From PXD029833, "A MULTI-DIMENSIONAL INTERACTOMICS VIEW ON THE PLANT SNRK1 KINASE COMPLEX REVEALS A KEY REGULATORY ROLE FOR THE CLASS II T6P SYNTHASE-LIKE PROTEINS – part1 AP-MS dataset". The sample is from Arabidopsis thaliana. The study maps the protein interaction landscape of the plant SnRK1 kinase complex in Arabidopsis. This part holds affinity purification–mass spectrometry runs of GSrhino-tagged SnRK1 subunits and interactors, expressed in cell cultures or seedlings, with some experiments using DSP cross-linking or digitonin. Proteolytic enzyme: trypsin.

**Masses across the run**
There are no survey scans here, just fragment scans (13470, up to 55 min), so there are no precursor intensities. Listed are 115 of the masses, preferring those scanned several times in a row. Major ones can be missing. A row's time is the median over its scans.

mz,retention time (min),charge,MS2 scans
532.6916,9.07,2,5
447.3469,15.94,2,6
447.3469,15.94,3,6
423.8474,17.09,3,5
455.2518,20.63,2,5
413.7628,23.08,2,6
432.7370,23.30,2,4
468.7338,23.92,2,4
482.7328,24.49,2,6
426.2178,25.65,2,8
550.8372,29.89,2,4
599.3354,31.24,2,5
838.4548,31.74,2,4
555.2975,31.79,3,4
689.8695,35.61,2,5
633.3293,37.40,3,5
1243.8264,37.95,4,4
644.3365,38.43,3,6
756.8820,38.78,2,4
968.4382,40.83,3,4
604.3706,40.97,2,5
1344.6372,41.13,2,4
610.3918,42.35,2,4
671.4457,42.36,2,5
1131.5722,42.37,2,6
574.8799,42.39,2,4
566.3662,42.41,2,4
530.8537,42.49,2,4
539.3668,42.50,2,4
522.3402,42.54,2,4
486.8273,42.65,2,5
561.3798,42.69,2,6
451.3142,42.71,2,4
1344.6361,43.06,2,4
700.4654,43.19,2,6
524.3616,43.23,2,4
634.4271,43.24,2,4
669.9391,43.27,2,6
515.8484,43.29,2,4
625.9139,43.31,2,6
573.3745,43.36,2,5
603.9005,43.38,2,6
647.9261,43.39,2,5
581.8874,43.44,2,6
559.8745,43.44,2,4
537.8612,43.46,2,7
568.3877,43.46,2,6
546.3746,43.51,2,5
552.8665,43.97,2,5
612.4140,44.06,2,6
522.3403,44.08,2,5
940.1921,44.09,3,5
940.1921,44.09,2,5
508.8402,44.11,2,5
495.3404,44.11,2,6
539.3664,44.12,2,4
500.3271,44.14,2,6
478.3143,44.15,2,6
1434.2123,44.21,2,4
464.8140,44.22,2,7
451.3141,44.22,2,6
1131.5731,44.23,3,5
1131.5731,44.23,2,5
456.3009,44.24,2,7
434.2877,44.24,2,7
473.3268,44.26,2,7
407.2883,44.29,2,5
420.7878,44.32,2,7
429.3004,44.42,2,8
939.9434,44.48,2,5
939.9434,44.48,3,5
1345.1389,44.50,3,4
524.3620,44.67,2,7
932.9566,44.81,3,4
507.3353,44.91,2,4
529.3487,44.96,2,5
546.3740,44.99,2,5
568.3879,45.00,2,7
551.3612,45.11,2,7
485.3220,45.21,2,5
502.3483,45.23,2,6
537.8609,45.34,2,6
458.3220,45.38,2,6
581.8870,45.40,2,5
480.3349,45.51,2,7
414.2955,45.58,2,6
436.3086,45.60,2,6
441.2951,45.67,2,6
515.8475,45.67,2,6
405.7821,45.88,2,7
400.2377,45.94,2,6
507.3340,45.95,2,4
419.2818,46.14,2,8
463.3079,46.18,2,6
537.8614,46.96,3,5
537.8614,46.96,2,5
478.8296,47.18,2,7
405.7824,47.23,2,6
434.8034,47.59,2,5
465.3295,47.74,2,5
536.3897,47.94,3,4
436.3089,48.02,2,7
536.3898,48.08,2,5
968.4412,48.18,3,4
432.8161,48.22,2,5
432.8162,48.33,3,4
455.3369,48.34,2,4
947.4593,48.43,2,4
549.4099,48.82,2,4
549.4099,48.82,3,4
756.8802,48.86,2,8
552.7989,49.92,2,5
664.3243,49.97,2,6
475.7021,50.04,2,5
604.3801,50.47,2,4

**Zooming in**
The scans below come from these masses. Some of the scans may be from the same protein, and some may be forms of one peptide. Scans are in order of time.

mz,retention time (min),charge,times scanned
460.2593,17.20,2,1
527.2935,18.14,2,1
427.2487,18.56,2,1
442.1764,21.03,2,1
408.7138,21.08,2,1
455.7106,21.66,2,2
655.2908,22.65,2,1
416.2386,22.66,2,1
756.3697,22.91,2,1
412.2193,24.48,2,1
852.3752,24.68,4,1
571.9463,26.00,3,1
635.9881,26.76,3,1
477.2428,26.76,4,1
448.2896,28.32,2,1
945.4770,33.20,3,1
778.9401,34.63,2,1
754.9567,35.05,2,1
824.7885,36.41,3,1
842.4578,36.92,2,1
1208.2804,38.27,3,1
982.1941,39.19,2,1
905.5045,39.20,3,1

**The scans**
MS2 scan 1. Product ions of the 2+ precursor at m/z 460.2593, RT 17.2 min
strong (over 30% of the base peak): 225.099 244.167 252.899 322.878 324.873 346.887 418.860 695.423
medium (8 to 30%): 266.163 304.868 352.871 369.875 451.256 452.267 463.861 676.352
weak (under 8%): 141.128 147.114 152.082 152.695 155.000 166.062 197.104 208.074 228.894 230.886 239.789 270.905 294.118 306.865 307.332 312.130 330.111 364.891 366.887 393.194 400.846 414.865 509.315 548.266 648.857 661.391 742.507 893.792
Best hit: SHSVHKPK, confident
Protein: Protein ECERIFERUM 16 (CER16, F4K8S5)
Marked peaks: 225.10 = b_2+, 244.17 = y_2+, 695.42 = y_6+, 451.26 = precursor-H2O++, 452.27 = int SVHK, 676.35 = b_6+, 197.10 = a_2+, 312.13 = b_3+, 509.32 = y_4+, 393.19 = b_4-H2O+, 548.27 = b_5+, 294.12 = b_3-H2O+, 147.11 = y_1+

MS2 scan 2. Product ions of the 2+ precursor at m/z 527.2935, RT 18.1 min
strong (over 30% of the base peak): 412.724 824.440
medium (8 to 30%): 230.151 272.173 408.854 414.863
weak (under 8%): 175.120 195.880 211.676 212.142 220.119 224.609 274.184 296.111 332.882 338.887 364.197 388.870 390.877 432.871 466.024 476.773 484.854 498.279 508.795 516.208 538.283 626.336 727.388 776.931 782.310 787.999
Best hit: TKPTQHSVR, confident
Protein: CTP synthase (C24_LOCUS12424, A0A5S9XBQ0)
Marked peaks: 824.44 = y_7+, 412.72 = y_7++, 230.15 = b_2+, 498.28 = y_4+, 364.20 = y_6++, 727.39 = y_6+, 626.34 = y_5+, 476.77 = y_8++, 175.12 = y_1+, 212.14 = b_2-H2O+

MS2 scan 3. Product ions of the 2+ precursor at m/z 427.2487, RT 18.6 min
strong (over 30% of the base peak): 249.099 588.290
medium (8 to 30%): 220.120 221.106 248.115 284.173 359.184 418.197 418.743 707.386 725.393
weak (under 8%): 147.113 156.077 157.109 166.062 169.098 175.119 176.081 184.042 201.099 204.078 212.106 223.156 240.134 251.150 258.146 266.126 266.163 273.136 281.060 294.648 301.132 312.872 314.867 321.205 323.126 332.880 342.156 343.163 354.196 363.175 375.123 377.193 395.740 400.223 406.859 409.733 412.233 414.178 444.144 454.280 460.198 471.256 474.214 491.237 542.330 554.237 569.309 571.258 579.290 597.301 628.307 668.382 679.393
Best hit: KGVDAVHK, confident
Protein: hypothetical protein (AT9943_LOCUS14297, A0A7G2EW36)
Marked peaks: 725.39 = y_7+, 418.74 = precursor-NH3++, 707.39 = b_7+, 284.17 = y_2+, 266.16 = y_2-H2O+, 147.11 = y_1+, 569.31 = y_5+, 668.38 = y_6+, 354.20 = b_7++, 471.26 = b_5+, 454.28 = y_4+, 169.10 = b_2-NH3+, 400.22 = b_4+, 679.39 = a_7+

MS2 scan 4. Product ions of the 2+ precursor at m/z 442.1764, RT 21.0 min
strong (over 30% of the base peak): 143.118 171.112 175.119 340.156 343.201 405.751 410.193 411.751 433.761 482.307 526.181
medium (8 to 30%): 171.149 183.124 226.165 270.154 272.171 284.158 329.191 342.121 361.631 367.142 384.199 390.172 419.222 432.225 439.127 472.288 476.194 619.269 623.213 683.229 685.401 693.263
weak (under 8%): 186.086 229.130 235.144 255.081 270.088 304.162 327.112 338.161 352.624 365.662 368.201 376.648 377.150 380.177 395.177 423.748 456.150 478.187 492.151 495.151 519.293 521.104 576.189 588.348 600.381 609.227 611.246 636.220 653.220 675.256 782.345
Best hit: no reliable match

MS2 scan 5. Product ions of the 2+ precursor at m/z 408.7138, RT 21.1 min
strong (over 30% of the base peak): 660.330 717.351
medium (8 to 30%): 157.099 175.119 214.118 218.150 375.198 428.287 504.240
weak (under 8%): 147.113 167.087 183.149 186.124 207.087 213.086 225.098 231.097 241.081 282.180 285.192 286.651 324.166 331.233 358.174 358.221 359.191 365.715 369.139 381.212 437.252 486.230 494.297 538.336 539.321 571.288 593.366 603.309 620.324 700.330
Best hit: VGGVEAER, confident
Protein: Uncharacterized protein (Q9FMN9)
Marked peaks: 717.35 = y_7+, 660.33 = y_6+, 504.24 = y_4+, 375.20 = y_3+, 214.12 = b_3+, 175.12 = y_1+, 157.10 = b_2+, 486.23 = y_4-H2O+, 603.31 = y_5+, 700.33 = y_7-NH3+, 358.17 = y_3-NH3+, 186.12 = a_3+

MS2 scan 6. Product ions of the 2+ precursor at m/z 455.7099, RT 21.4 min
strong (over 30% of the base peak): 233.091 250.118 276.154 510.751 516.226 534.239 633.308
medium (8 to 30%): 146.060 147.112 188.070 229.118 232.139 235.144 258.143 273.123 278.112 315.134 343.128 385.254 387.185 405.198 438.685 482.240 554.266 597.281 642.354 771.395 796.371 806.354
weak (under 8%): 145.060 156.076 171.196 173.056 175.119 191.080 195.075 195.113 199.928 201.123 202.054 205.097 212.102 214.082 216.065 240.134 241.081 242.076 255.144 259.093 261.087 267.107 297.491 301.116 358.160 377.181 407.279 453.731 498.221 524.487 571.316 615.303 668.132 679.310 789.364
Best hit: NYVEEEK, confident
Protein: Uncharacterized protein (AN1_LOCUS17275, A0A654FLZ1)
Marked peaks: 633.31 = y_5+, 250.12 = a_2+, 534.24 = y_4+, 516.23 = y_4-H2O+, 276.15 = y_2+, 387.19 = y_3-H2O+, 405.20 = y_3+, 796.37 = y_6+, 258.14 = y_2-H2O+, 147.11 = y_1+, 278.11 = b_2+, 229.12 = int VE, 259.09 = int EE, 241.08 = int EE-H2O, 377.18 = b_3+, 358.16 = int VEE, 201.12 = int VE-CO, 261.09 = b_2-NH3+

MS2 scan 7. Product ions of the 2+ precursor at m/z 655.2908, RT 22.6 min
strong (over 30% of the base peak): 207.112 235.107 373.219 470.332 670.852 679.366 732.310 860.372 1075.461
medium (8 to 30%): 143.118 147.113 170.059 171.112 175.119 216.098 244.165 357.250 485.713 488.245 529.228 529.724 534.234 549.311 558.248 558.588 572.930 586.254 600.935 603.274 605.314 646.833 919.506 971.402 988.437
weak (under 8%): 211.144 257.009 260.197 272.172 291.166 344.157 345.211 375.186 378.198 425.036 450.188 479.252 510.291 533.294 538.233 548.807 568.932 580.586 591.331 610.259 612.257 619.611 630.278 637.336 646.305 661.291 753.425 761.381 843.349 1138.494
Best hit: SFSQQEDDPTR, probable
Protein: Transcription initiation factor TFIID subunit 5 (TAF5, Q6S7B0)
Marked peaks: 1075.46 = y_9+, 207.11 = a_2+, 373.22 = y_3+, 860.37 = y_7+, 732.31 = y_6+, 235.11 = b_2+, 988.44 = y_8+, 216.10 = int SQ, 488.25 = y_4+, 603.27 = y_5+, 175.12 = y_1+, 529.72 = y_9-NH3++, 485.71 = y_8-H2O++, 971.40 = y_8-NH3+, 529.23 = y_9-H2O++, 843.35 = y_7-NH3+, 538.23 = y_9++, 344.16 = int SQQ

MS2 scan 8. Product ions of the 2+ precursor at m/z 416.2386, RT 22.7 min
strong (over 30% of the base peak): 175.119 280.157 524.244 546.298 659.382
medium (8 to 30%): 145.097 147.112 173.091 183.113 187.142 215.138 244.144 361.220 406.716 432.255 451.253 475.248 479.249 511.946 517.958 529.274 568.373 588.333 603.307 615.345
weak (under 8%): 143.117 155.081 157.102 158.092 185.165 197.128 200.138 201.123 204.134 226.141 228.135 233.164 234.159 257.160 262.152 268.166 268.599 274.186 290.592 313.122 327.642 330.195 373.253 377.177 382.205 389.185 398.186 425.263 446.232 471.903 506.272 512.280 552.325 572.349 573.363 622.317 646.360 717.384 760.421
Best hit: ATINASVR, confident
Protein: Pyruvate dehydrogenase E1 component subunit beta-1, mitochondrial (PDH2, Q38799)
Marked peaks: 546.30 = y_5+, 659.38 = y_6+, 175.12 = y_1+, 432.26 = y_4+, 187.14 = int TI-CO, 529.27 = y_5-NH3+, 215.14 = int TI, 173.09 = b_2+, 145.10 = a_2+, 361.22 = y_3+, 274.19 = y_2+, 158.09 = y_1-NH3+, 228.14 = int IN, 155.08 = b_2-H2O+, 197.13 = int TI-H2O, 268.17 = b_3-H2O+, 200.14 = int IN-CO, 257.16 = y_2-NH3+, 330.20 = y_6++, 382.21 = b_4-H2O+

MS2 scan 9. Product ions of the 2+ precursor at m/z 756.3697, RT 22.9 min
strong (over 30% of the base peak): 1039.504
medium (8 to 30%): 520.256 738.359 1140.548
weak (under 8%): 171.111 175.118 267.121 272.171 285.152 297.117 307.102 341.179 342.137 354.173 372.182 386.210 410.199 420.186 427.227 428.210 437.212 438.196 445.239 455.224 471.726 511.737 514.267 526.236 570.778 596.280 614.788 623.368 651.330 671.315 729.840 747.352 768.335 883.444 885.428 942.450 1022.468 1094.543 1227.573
Best hit: LGNSTPGFSHQNPR, confident
Protein: GYF domain-containing protein (C24_LOCUS2709, A0A5S9W2N9)
Marked peaks: 1039.50 = y_9+, 520.26 = y_9++, 738.36 = y_6+, 1140.55 = y_10+, 942.45 = y_8+, 272.17 = y_2+, 285.15 = b_3+, 651.33 = y_5+, 455.22 = b_5-H2O+, 747.35 = precursor-H2O++, 1022.47 = y_9-NH3+, 1227.57 = y_11+, 514.27 = y_4+, 386.21 = y_3+, 885.43 = y_7+, 471.73 = y_8++, 171.11 = b_2+, 372.18 = b_4+, 354.17 = b_4-H2O+, 671.32 = y_12++, 570.78 = y_10++, 175.12 = y_1+, 511.74 = y_9-NH3++, 526.24 = int PGFSH

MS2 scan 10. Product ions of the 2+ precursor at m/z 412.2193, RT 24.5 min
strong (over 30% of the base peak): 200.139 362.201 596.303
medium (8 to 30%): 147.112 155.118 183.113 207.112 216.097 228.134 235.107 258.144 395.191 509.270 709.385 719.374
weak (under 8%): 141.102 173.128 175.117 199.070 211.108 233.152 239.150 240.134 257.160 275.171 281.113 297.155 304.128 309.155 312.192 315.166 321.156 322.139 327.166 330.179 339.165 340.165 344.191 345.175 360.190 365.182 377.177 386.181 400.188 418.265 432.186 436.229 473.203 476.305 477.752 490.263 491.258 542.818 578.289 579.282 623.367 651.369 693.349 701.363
Best hit: NLSFSQK, confident
Protein: Uncharacterized protein (AN1_LOCUS17275, A0A654FLZ1)
Marked peaks: 596.30 = y_5+, 200.14 = a_2+, 362.20 = y_3+, 509.27 = y_4+, 258.14 = y_2-NH3+, 207.11 = int SF-CO, 228.13 = b_2+, 709.39 = y_6+, 235.11 = int SF, 147.11 = y_1+, 216.10 = int SQ, 275.17 = y_2+, 578.29 = y_5-H2O+, 257.16 = y_2-H2O+, 322.14 = int SFS, 344.19 = y_3-H2O+, 211.11 = b_2-NH3+, 491.26 = y_4-H2O+, 304.13 = int SFS-H2O, 345.18 = y_3-NH3+, 297.16 = b_3-H2O+, 315.17 = b_3+

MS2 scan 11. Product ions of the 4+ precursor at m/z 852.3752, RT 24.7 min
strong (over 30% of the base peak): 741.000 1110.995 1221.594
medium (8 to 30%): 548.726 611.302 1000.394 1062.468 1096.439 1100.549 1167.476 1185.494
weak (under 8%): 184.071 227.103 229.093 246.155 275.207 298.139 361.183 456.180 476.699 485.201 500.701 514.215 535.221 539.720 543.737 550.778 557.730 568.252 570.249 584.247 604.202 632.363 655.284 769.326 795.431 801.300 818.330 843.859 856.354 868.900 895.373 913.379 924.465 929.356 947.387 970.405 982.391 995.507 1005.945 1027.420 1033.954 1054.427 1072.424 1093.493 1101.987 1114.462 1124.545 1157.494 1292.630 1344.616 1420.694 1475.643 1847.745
Best hit: none found

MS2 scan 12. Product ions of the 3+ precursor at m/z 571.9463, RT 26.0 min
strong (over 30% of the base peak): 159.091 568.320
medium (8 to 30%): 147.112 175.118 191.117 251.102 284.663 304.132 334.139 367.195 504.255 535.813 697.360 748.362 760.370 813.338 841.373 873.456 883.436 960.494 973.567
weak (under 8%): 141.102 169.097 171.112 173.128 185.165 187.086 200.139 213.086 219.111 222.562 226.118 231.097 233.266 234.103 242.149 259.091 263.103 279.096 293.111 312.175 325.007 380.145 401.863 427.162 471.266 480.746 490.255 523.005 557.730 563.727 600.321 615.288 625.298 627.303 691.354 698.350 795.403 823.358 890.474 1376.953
Best hit: KAFDYESLQQHGYK, confident
Protein: Uncharacterized protein (AN1_LOCUS17275, A0A654FLZ1)
Marked peaks: 960.49 = y_8+, 147.11 = y_1+, 504.26 = y_4+, 760.37 = y_6+, 841.37 = b_7+, 873.46 = y_7+, 334.14 = int AFD, 367.20 = y_3+, 625.30 = b_5+, 480.75 = y_8++, 823.36 = b_7-H2O+, 615.29 = y_5-NH3+, 200.14 = b_2+, 380.15 = int YES

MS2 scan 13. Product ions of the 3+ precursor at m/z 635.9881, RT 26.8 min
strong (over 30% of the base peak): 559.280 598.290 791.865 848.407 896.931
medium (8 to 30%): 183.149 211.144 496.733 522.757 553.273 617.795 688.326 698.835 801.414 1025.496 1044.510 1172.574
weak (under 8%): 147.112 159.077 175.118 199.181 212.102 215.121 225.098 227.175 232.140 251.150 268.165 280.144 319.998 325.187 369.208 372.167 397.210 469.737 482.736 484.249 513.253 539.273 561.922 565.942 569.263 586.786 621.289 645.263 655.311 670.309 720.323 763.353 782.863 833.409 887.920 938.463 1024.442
Best hit: IPLGESHFSHLEPTEGR, confident
Protein: GYF domain-containing protein (C24_LOCUS2709, A0A5S9W2N9)
Marked peaks: 598.29 = y_16+++, 791.87 = y_14++, 848.41 = y_15++, 896.93 = y_16++, 559.28 = y_5+, 183.15 = a_2+, 801.41 = y_7+, 688.33 = y_6+, 1025.50 = y_9+, 698.84 = y_12++, 211.14 = b_2+, 553.27 = b_10++, 1172.57 = y_10+, 232.14 = y_2+, 938.46 = y_8+, 469.74 = y_8++, 655.31 = y_11++, 565.94 = y_15+++, 280.14 = y_5++, 175.12 = y_1+, 513.25 = y_9++, 586.79 = y_10++, 670.31 = y_6-H2O+, 782.86 = y_14-H2O++, 763.35 = y_13++, 887.92 = y_16-H2O++, 372.17 = int SHF, 397.21 = int PLGE, 225.10 = int SH, 268.17 = int PLG, 251.15 = int HL

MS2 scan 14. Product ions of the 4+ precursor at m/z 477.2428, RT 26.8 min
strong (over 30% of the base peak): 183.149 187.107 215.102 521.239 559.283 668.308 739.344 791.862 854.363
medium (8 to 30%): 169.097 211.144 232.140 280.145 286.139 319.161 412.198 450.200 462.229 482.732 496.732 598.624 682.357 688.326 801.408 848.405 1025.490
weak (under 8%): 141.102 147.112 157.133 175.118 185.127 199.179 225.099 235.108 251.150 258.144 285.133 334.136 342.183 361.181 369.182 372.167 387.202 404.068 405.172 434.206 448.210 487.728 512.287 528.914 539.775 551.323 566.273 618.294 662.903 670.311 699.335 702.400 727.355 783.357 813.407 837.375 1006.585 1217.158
The same neutral mass as scan 13, at another charge and at about the same time. The peaks in common include scan 13's y_2+, y_5+, y_5++, y_6+, y_7+, y_9+, y_14++ and y_15++.
Best hit: IPLGESHFSHLEPTEGR, confident
Protein: GYF domain-containing protein (C24_LOCUS2709, A0A5S9W2N9)
Marked peaks: 559.28 = y_5+, 791.86 = y_14++, 183.15 = a_2+, 848.41 = y_15++, 280.15 = y_5++, 232.14 = y_2+, 688.33 = y_6+, 801.41 = y_7+, 462.23 = y_4+, 1025.49 = y_9+, 211.14 = b_2+, 783.36 = y_14-NH3++, 175.12 = y_1+, 361.18 = y_3+, 369.18 = b_10+++, 372.17 = int SHF, 670.31 = y_6-H2O+

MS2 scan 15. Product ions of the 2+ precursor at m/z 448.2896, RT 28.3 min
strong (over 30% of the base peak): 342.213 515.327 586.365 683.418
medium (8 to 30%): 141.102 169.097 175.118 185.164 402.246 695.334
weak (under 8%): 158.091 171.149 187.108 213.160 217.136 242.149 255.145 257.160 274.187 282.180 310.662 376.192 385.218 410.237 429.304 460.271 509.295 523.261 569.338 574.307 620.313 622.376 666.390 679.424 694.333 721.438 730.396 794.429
Best hit: LVPALQVR, confident
Protein: Cullin-associated NEDD8-dissociated protein 1 (CAND1, Q8L5Y6)
Marked peaks: 683.42 = y_6+, 342.21 = y_6++, 586.37 = y_5+, 515.33 = y_4+, 185.16 = a_2+, 169.10 = int PA, 141.10 = int PA-CO, 402.25 = y_3+, 175.12 = y_1+, 213.16 = b_2+, 410.24 = int PALQ, 282.18 = int PAL, 666.39 = y_6-NH3+, 274.19 = y_2+, 385.22 = y_3-NH3+, 158.09 = y_1-NH3+, 257.16 = y_2-NH3+, 242.15 = int LQ, 569.34 = y_5-NH3+

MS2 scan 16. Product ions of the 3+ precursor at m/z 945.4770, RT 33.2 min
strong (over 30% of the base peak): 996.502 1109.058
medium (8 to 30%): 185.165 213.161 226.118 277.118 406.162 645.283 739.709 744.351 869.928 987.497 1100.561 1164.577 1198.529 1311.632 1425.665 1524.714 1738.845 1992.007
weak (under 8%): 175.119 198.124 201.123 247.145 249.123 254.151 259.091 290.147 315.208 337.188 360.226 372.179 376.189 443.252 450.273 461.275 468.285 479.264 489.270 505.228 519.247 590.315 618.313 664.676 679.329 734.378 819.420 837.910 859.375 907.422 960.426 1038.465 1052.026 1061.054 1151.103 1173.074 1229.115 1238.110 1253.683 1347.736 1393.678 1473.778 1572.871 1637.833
Best hit: IVFEEPQPGVTIVNLTHTDVPEEDR, confident
Protein: Aha1 domain-containing protein (MEC18.18, Q9LHL7)
Marked peaks: 996.50 = y_18++, 1109.06 = y_20++, 1100.56 = y_20-NH3++, 1311.63 = y_11+, 645.28 = y_5+, 406.16 = int FEE, 213.16 = b_2+, 277.12 = int FE, 226.12 = int PQ, 987.50 = y_18-H2O++, 1992.01 = y_18+, 185.17 = a_2+, 1425.67 = y_12+, 1738.85 = y_15+, 744.35 = y_6+, 1164.58 = y_21-H2O++, 1524.71 = y_13+, 869.93 = y_15++, 1198.53 = y_10+, 1238.11 = y_22++, 960.43 = y_8+, 618.31 = b_5+, 489.27 = b_4+, 1052.03 = y_19-NH3++, 175.12 = y_1+, 249.12 = int FE-CO, 505.23 = int VFEE, 590.32 = a_5+, 360.23 = b_3+, 1637.83 = y_14+, 1229.12 = y_22-H2O++, 859.38 = y_7+, 259.09 = int EE, 461.28 = a_4+, 479.26 = int PQPGV, 247.15 = int VF, 201.12 = int VT, 819.42 = y_14++, 198.12 = int PQ-CO, 376.19 = int VFE, 254.15 = int PGV, 290.15 = y_2+

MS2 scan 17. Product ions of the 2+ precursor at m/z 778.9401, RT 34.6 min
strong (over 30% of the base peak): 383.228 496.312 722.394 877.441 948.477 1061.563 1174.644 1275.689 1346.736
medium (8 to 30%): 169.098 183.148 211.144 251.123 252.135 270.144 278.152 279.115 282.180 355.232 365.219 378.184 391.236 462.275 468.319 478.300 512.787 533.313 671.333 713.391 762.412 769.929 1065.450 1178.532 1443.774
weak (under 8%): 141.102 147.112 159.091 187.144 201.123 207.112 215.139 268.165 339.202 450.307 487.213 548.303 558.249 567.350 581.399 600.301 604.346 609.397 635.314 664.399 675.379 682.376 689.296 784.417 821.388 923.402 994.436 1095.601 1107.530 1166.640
Best hit: IPATLIADSAAAALMK, confident
Protein: Methylthioribose-1-phosphate isomerase (At2g05830, Q9ZUG4)
Marked peaks: 948.48 = y_10+, 1061.56 = y_11+, 722.39 = y_15++, 383.23 = b_4+, 496.31 = b_5+, 1275.69 = y_13+, 877.44 = y_9+, 1346.74 = y_14+, 1174.64 = y_12+, 365.22 = b_4-H2O+, 270.14 = int PAT, 713.39 = y_15-H2O++, 762.41 = y_8+, 468.32 = a_5+, 211.14 = b_2+, 169.10 = int PA, 252.14 = int PAT-H2O, 278.15 = y_2+, 769.93 = precursor-H2O++, 355.23 = a_4+, 478.30 = b_5-H2O+, 183.15 = a_2+, 391.24 = y_3+, 282.18 = b_3+, 1443.77 = y_15+, 462.28 = y_4+, 533.31 = y_5+, 609.40 = b_6+, 604.35 = y_6+, 567.35 = int PATLIA, 581.40 = a_6+, 147.11 = y_1+, 675.38 = y_7+, 1095.60 = b_12+, 187.14 = int TL-CO, 141.10 = int PA-CO, 1166.64 = b_13+, 215.14 = int TL
Probable co-eluting peptide: MFVLDEADEMLSR, charge 2, m/z 778.36; its peaks: 279.12 = b_2+, 378.18 = b_3+, 635.31 = y_5+, 1065.45 = y_9+, 1178.53 = y_10+

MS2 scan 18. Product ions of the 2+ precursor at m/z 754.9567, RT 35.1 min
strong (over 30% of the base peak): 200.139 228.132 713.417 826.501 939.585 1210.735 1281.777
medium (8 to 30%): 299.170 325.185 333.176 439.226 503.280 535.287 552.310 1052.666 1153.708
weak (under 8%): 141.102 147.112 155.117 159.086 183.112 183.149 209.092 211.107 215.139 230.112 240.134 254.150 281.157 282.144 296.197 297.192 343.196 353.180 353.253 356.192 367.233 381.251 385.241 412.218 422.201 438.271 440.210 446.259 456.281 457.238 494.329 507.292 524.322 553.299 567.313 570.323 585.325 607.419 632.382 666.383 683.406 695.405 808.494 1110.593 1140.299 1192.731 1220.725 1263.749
Best hit: LNAGIQ[+0.9840]IRPKKNR, unlikely
Protein: Magnesium-chelatase subunit ChlI-1, chloroplastic (CHLI1, P16127), if the peptide is right
Marked peaks: 1210.74 = y_10+, 200.14 = a_2+, 1281.78 = y_11+, 228.13 = b_2+, 299.17 = b_3+, 1153.71 = y_9+, 211.11 = b_2-NH3+, 282.14 = b_3-NH3+, 356.19 = b_4+, 281.16 = b_3-H2O+, 1220.73 = b_11+

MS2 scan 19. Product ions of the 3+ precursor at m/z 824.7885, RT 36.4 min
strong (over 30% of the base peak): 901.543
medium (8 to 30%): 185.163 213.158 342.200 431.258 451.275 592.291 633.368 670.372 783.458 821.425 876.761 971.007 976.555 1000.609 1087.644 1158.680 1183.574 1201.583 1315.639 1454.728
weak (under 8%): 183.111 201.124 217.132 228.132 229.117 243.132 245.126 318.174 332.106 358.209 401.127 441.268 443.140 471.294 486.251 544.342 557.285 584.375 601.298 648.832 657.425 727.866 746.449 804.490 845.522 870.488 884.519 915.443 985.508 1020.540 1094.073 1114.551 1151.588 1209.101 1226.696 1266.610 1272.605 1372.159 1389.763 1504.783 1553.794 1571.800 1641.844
Best hit: KELDALLSDESLASVPFLILGNK, confident
Protein: Small COPII coat GTPase SAR1A (SAR1A, O04834)
Marked peaks: 901.54 = y_8+, 1087.64 = y_10+, 1201.58 = b_11+, 1183.57 = b_11-H2O+, 1158.68 = y_11+, 451.28 = y_8++, 1454.73 = b_14-H2O+, 783.46 = b_7+, 670.37 = b_6+, 431.26 = y_4+, 592.29 = b_11-H2O++, 1000.61 = y_9+, 358.21 = int PFL, 1114.55 = b_10+, 601.30 = b_11++, 471.29 = int PFLI, 245.13 = int PF, 985.51 = b_9+, 648.83 = b_12-H2O++, 201.12 = int LS, 870.49 = b_8+, 557.29 = b_5+, 657.43 = y_6+, 229.12 = int LD, 1571.80 = b_15+, 727.87 = b_14-H2O++, 318.17 = y_3+, 544.34 = y_5+, 584.38 = int PFLIL, 217.13 = int PF-CO, 332.11 = int SDE, 1553.79 = b_15-H2O+, 804.49 = y_7+, 243.13 = int EL, 486.25 = b_4+, 884.52 = y_8-NH3+, 183.11 = int LS-H2O
Probable co-eluting peptide: VIEVINPDDDFVWIHDYHLMVLPTFLR, charge 4, m/z 824.93; its peaks: 213.16 = b_2+, 342.20 = b_3+, 441.27 = b_4+, 633.37 = y_5+, 746.45 = y_6+, 845.52 = y_7+, 976.56 = y_8+, 1226.70 = y_10+, 1389.76 = y_11+, 1504.78 = y_12+, 1641.84 = y_13+

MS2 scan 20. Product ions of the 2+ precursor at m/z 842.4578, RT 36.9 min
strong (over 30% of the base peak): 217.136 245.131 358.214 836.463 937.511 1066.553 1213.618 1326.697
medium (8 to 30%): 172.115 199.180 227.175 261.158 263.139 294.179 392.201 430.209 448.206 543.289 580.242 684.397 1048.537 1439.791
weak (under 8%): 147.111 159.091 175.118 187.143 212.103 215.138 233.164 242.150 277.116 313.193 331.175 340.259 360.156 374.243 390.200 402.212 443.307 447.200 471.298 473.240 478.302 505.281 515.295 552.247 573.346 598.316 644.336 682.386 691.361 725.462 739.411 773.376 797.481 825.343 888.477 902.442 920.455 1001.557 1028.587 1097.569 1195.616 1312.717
Best hit: MLILFETPGGFAIFK, probable
Protein: Probable nucleolar protein 5-1 (NOP5-1, O04658)
Marked peaks: 245.13 = b_2+, 1213.62 = y_11+, 836.46 = y_8+, 358.21 = b_3+, 1326.70 = y_12+, 1066.55 = y_10+, 217.14 = a_2+, 937.51 = y_9+, 543.29 = int PGGFAI, 430.21 = int PGGFA, 227.18 = int LI, 294.18 = y_2+, 1048.54 = y_10-H2O+, 199.18 = int LI-CO, 261.16 = int LF, 1439.79 = y_13+, 478.30 = y_4+, 233.16 = int LF-CO, 471.30 = b_4+, 147.11 = y_1+, 682.39 = y_6+, 340.26 = int LIL, 212.10 = int PGG, 1195.62 = y_11-H2O+, 739.41 = y_7+, 277.12 = int FE, 374.24 = int ILF, 390.20 = int LFE

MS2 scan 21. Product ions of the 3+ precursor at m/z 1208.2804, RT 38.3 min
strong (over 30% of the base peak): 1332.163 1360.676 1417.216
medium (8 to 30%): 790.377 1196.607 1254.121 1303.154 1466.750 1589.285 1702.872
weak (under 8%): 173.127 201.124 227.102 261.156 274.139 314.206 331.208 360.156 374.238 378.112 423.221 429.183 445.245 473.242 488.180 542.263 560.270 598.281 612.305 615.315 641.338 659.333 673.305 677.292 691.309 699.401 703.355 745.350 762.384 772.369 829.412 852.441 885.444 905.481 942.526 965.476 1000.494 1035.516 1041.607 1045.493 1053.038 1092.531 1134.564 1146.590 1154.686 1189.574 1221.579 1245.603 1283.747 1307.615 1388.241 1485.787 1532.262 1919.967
Best hit: SLLMDMVLGGVDTSVNASEFAMAEIVSRPEVLNK, confident
Protein: Cytochrome P450, family 706, subfamily A, polypeptide 1 (CYP706A1, F4JLY4)
Marked peaks: 1360.68 = y_26++, 1417.22 = y_27++, 1332.16 = y_25++, 1254.12 = y_23++, 1466.75 = y_28++, 1196.61 = y_22++, 1702.87 = y_32-H2O++, 790.38 = b_7+, 1919.97 = y_17+, 1485.79 = y_13+, 1053.04 = y_19++, 542.26 = b_5-H2O+, 314.21 = b_3+, 772.37 = b_7-H2O+, 201.12 = b_2+, 691.31 = b_6+, 1041.61 = y_9+, 1532.26 = y_29++, 673.31 = b_6-H2O+, 1154.69 = y_10+, 560.27 = b_5+, 942.53 = y_8+, 852.44 = y_15++, 360.16 = int LMD, 173.13 = a_2+, 1283.75 = y_11+, 227.10 = int PE, 699.40 = y_6+, 374.24 = y_3+, 473.24 = int LLMD, 261.16 = y_2+, 885.44 = b_8-H2O+, 762.38 = a_7+, 445.25 = b_4+, 1245.60 = y_23-NH3++, 378.11 = int MDM

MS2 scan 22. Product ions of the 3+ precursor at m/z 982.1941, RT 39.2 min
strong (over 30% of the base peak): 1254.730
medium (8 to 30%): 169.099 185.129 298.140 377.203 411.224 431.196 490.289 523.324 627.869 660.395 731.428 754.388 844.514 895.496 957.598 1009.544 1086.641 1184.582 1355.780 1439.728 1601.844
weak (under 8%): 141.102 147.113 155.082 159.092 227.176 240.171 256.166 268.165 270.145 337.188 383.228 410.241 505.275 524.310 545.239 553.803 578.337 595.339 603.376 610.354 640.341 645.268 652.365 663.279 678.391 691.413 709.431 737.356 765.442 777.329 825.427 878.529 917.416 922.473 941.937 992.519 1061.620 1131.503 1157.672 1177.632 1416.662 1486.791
Best hit: IAAPGISVWNPAFDM[+15.9949]TPAELIAGIITEK picked at isotope +3, probable
Protein: Methylthioribose-1-phosphate isomerase (At2g05830, Q9ZUG4)
Marked peaks: 1254.73 = y_12+, 1009.54 = b_10+, 627.87 = y_12++, 731.43 = y_7+, 660.40 = y_6+, 844.51 = y_8+, 1355.78 = y_13+, 298.14 = int PAE, 377.20 = y_3+, 523.32 = b_6+, 411.22 = int PAEL, 1086.64 = y_10+, 490.29 = y_4+, 957.60 = y_9+, 1439.73 = b_14+, 895.50 = b_9+, 185.13 = b_2+, 169.10 = int AP, 256.17 = b_3+, 1177.63 = b_12+, 1157.67 = y_11+, 678.39 = y_13++, 268.17 = int PGI, 709.43 = b_8+, 524.31 = int PAELI, 410.24 = b_5+, 141.10 = int AP-CO, 992.52 = b_10-NH3+, 603.38 = y_5+, 147.11 = y_1+, 691.41 = b_8-H2O+, 610.35 = b_7+, 640.34 = int PGISVW, 155.08 = int PG, 159.09 = imm W, 227.18 = int LI, 270.15 = int TPA

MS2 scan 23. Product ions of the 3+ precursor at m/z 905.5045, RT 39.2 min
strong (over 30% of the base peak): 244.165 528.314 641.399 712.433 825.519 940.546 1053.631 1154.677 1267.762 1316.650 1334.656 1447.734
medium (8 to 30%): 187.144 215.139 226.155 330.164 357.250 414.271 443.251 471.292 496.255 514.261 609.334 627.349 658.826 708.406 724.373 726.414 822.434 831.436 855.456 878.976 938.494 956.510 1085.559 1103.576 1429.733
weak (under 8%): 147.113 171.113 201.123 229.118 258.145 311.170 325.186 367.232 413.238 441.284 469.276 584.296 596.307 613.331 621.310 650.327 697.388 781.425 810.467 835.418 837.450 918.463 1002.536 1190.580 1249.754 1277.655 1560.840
Best hit: LGSAGGALVETFSSGILTLDLALGGGLPK, confident
Protein: DNA repair protein recA homolog 1, chloroplastic (RECA, Q39199)
Marked peaks: 940.55 = y_10+, 1154.68 = y_12+, 244.17 = y_2+, 528.31 = y_6+, 1334.66 = b_15+, 1267.76 = y_13+, 1053.63 = y_11+, 641.40 = y_7+, 712.43 = y_8+, 825.52 = y_9+, 1447.73 = b_16+, 1316.65 = b_15-H2O+, 726.41 = b_9+, 627.35 = b_8+, 443.25 = int LVET, 1103.58 = b_12+, 471.29 = y_5+, 938.49 = b_11-H2O+, 956.51 = b_11+, 514.26 = b_7+, 609.33 = b_8-H2O+, 330.16 = int VET, 855.46 = b_10+, 215.14 = int LT, 1085.56 = b_12-H2O+, 357.25 = y_3+, 1429.73 = b_16-H2O+, 187.14 = int LT-CO, 496.26 = b_7-H2O+, 226.16 = y_2-H2O+, 708.41 = b_9-H2O+, 414.27 = y_4+, 1560.84 = b_17+, 147.11 = y_1+, 311.17 = b_4-H2O+, 1249.75 = y_13-H2O+, 258.15 = b_3+, 229.12 = int VE, 171.11 = b_2+, 325.19 = int GGLP, 413.24 = int ALVE, 837.45 = b_10-H2O+, 201.12 = int VE-CO

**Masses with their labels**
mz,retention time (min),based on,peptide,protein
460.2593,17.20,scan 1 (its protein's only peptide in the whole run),SHSVHKPK,CER16 (rests on one peptide)
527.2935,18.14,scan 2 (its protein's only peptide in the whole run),TKPTQHSVR,CTP synthase (A0A5S9XBQ0) (rests on one peptide)
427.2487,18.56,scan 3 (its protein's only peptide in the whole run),KGVDAVHK,hypothetical protein (A0A7G2EW36) (rests on one peptide)
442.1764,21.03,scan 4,unknown,-
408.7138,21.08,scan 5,VGGVEAER,Uncharacterized protein (Q9FMN9)
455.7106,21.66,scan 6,NYVEEEK,Uncharacterized protein (A0A654FLZ1)
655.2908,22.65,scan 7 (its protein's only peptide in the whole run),SFSQQEDDPTR,TAF5 (rests on one peptide)
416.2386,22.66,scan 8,ATINASVR,PDH2
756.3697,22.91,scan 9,LGNSTPGFSHQNPR,GYF domain-containing protein (A0A5S9W2N9)
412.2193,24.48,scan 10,NLSFSQK,Uncharacterized protein (A0A654FLZ1)
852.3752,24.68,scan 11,unknown,-
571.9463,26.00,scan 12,KAFDYESLQQHGYK,Uncharacterized protein (A0A654FLZ1)
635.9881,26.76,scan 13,IPLGESHFSHLEPTEGR,GYF domain-containing protein (A0A5S9W2N9)
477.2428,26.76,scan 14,IPLGESHFSHLEPTEGR,GYF domain-containing protein (A0A5S9W2N9)
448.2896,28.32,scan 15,LVPALQVR,CAND1
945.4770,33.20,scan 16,IVFEEPQPGVTIVNLTHTDVPEEDR,MEC18.18
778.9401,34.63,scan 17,IPATLIADSAAAALMK,At2g05830
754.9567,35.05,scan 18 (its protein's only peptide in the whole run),LNAGIQ[+0.9840]IRPKKNR (only a guess),"CHLI1, if the peptide is right (rests on one peptide)"
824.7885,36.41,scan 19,KELDALLSDESLASVPFLILGNK,SAR1A
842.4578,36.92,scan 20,MLILFETPGGFAIFK,NOP5-1
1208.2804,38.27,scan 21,SLLMDMVLGGVDTSVNASEFAMAEIVSRPEVLNK,CYP706A1
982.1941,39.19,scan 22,IAAPGISVWNPAFDM[+15.9949]TPAELIAGIITEK picked at isotope +3,At2g05830
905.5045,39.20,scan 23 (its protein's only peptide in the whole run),LGSAGGALVETFSSGILTLDLALGGGLPK,RECA (rests on one peptide)

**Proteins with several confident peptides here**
- Scans 6, 10 and 12: 3 peptides of Uncharacterized protein (AN1_LOCUS17275, A0A654FLZ1). These scans cover residues 62-75, 137-143 and 158-164 of its 178 residues.
- Scans 9, 13 and 14: 2 peptides of GYF domain-containing protein (C24_LOCUS2709, A0A5S9W2N9). These scans cover residues 1087-1117 of its 1492 residues.
- Scans 17 and 22: 2 peptides of Methylthioribose-1-phosphate isomerase (At2g05830, Q9ZUG4). These scans cover residues 226-241 and 321-348 of its 374 residues.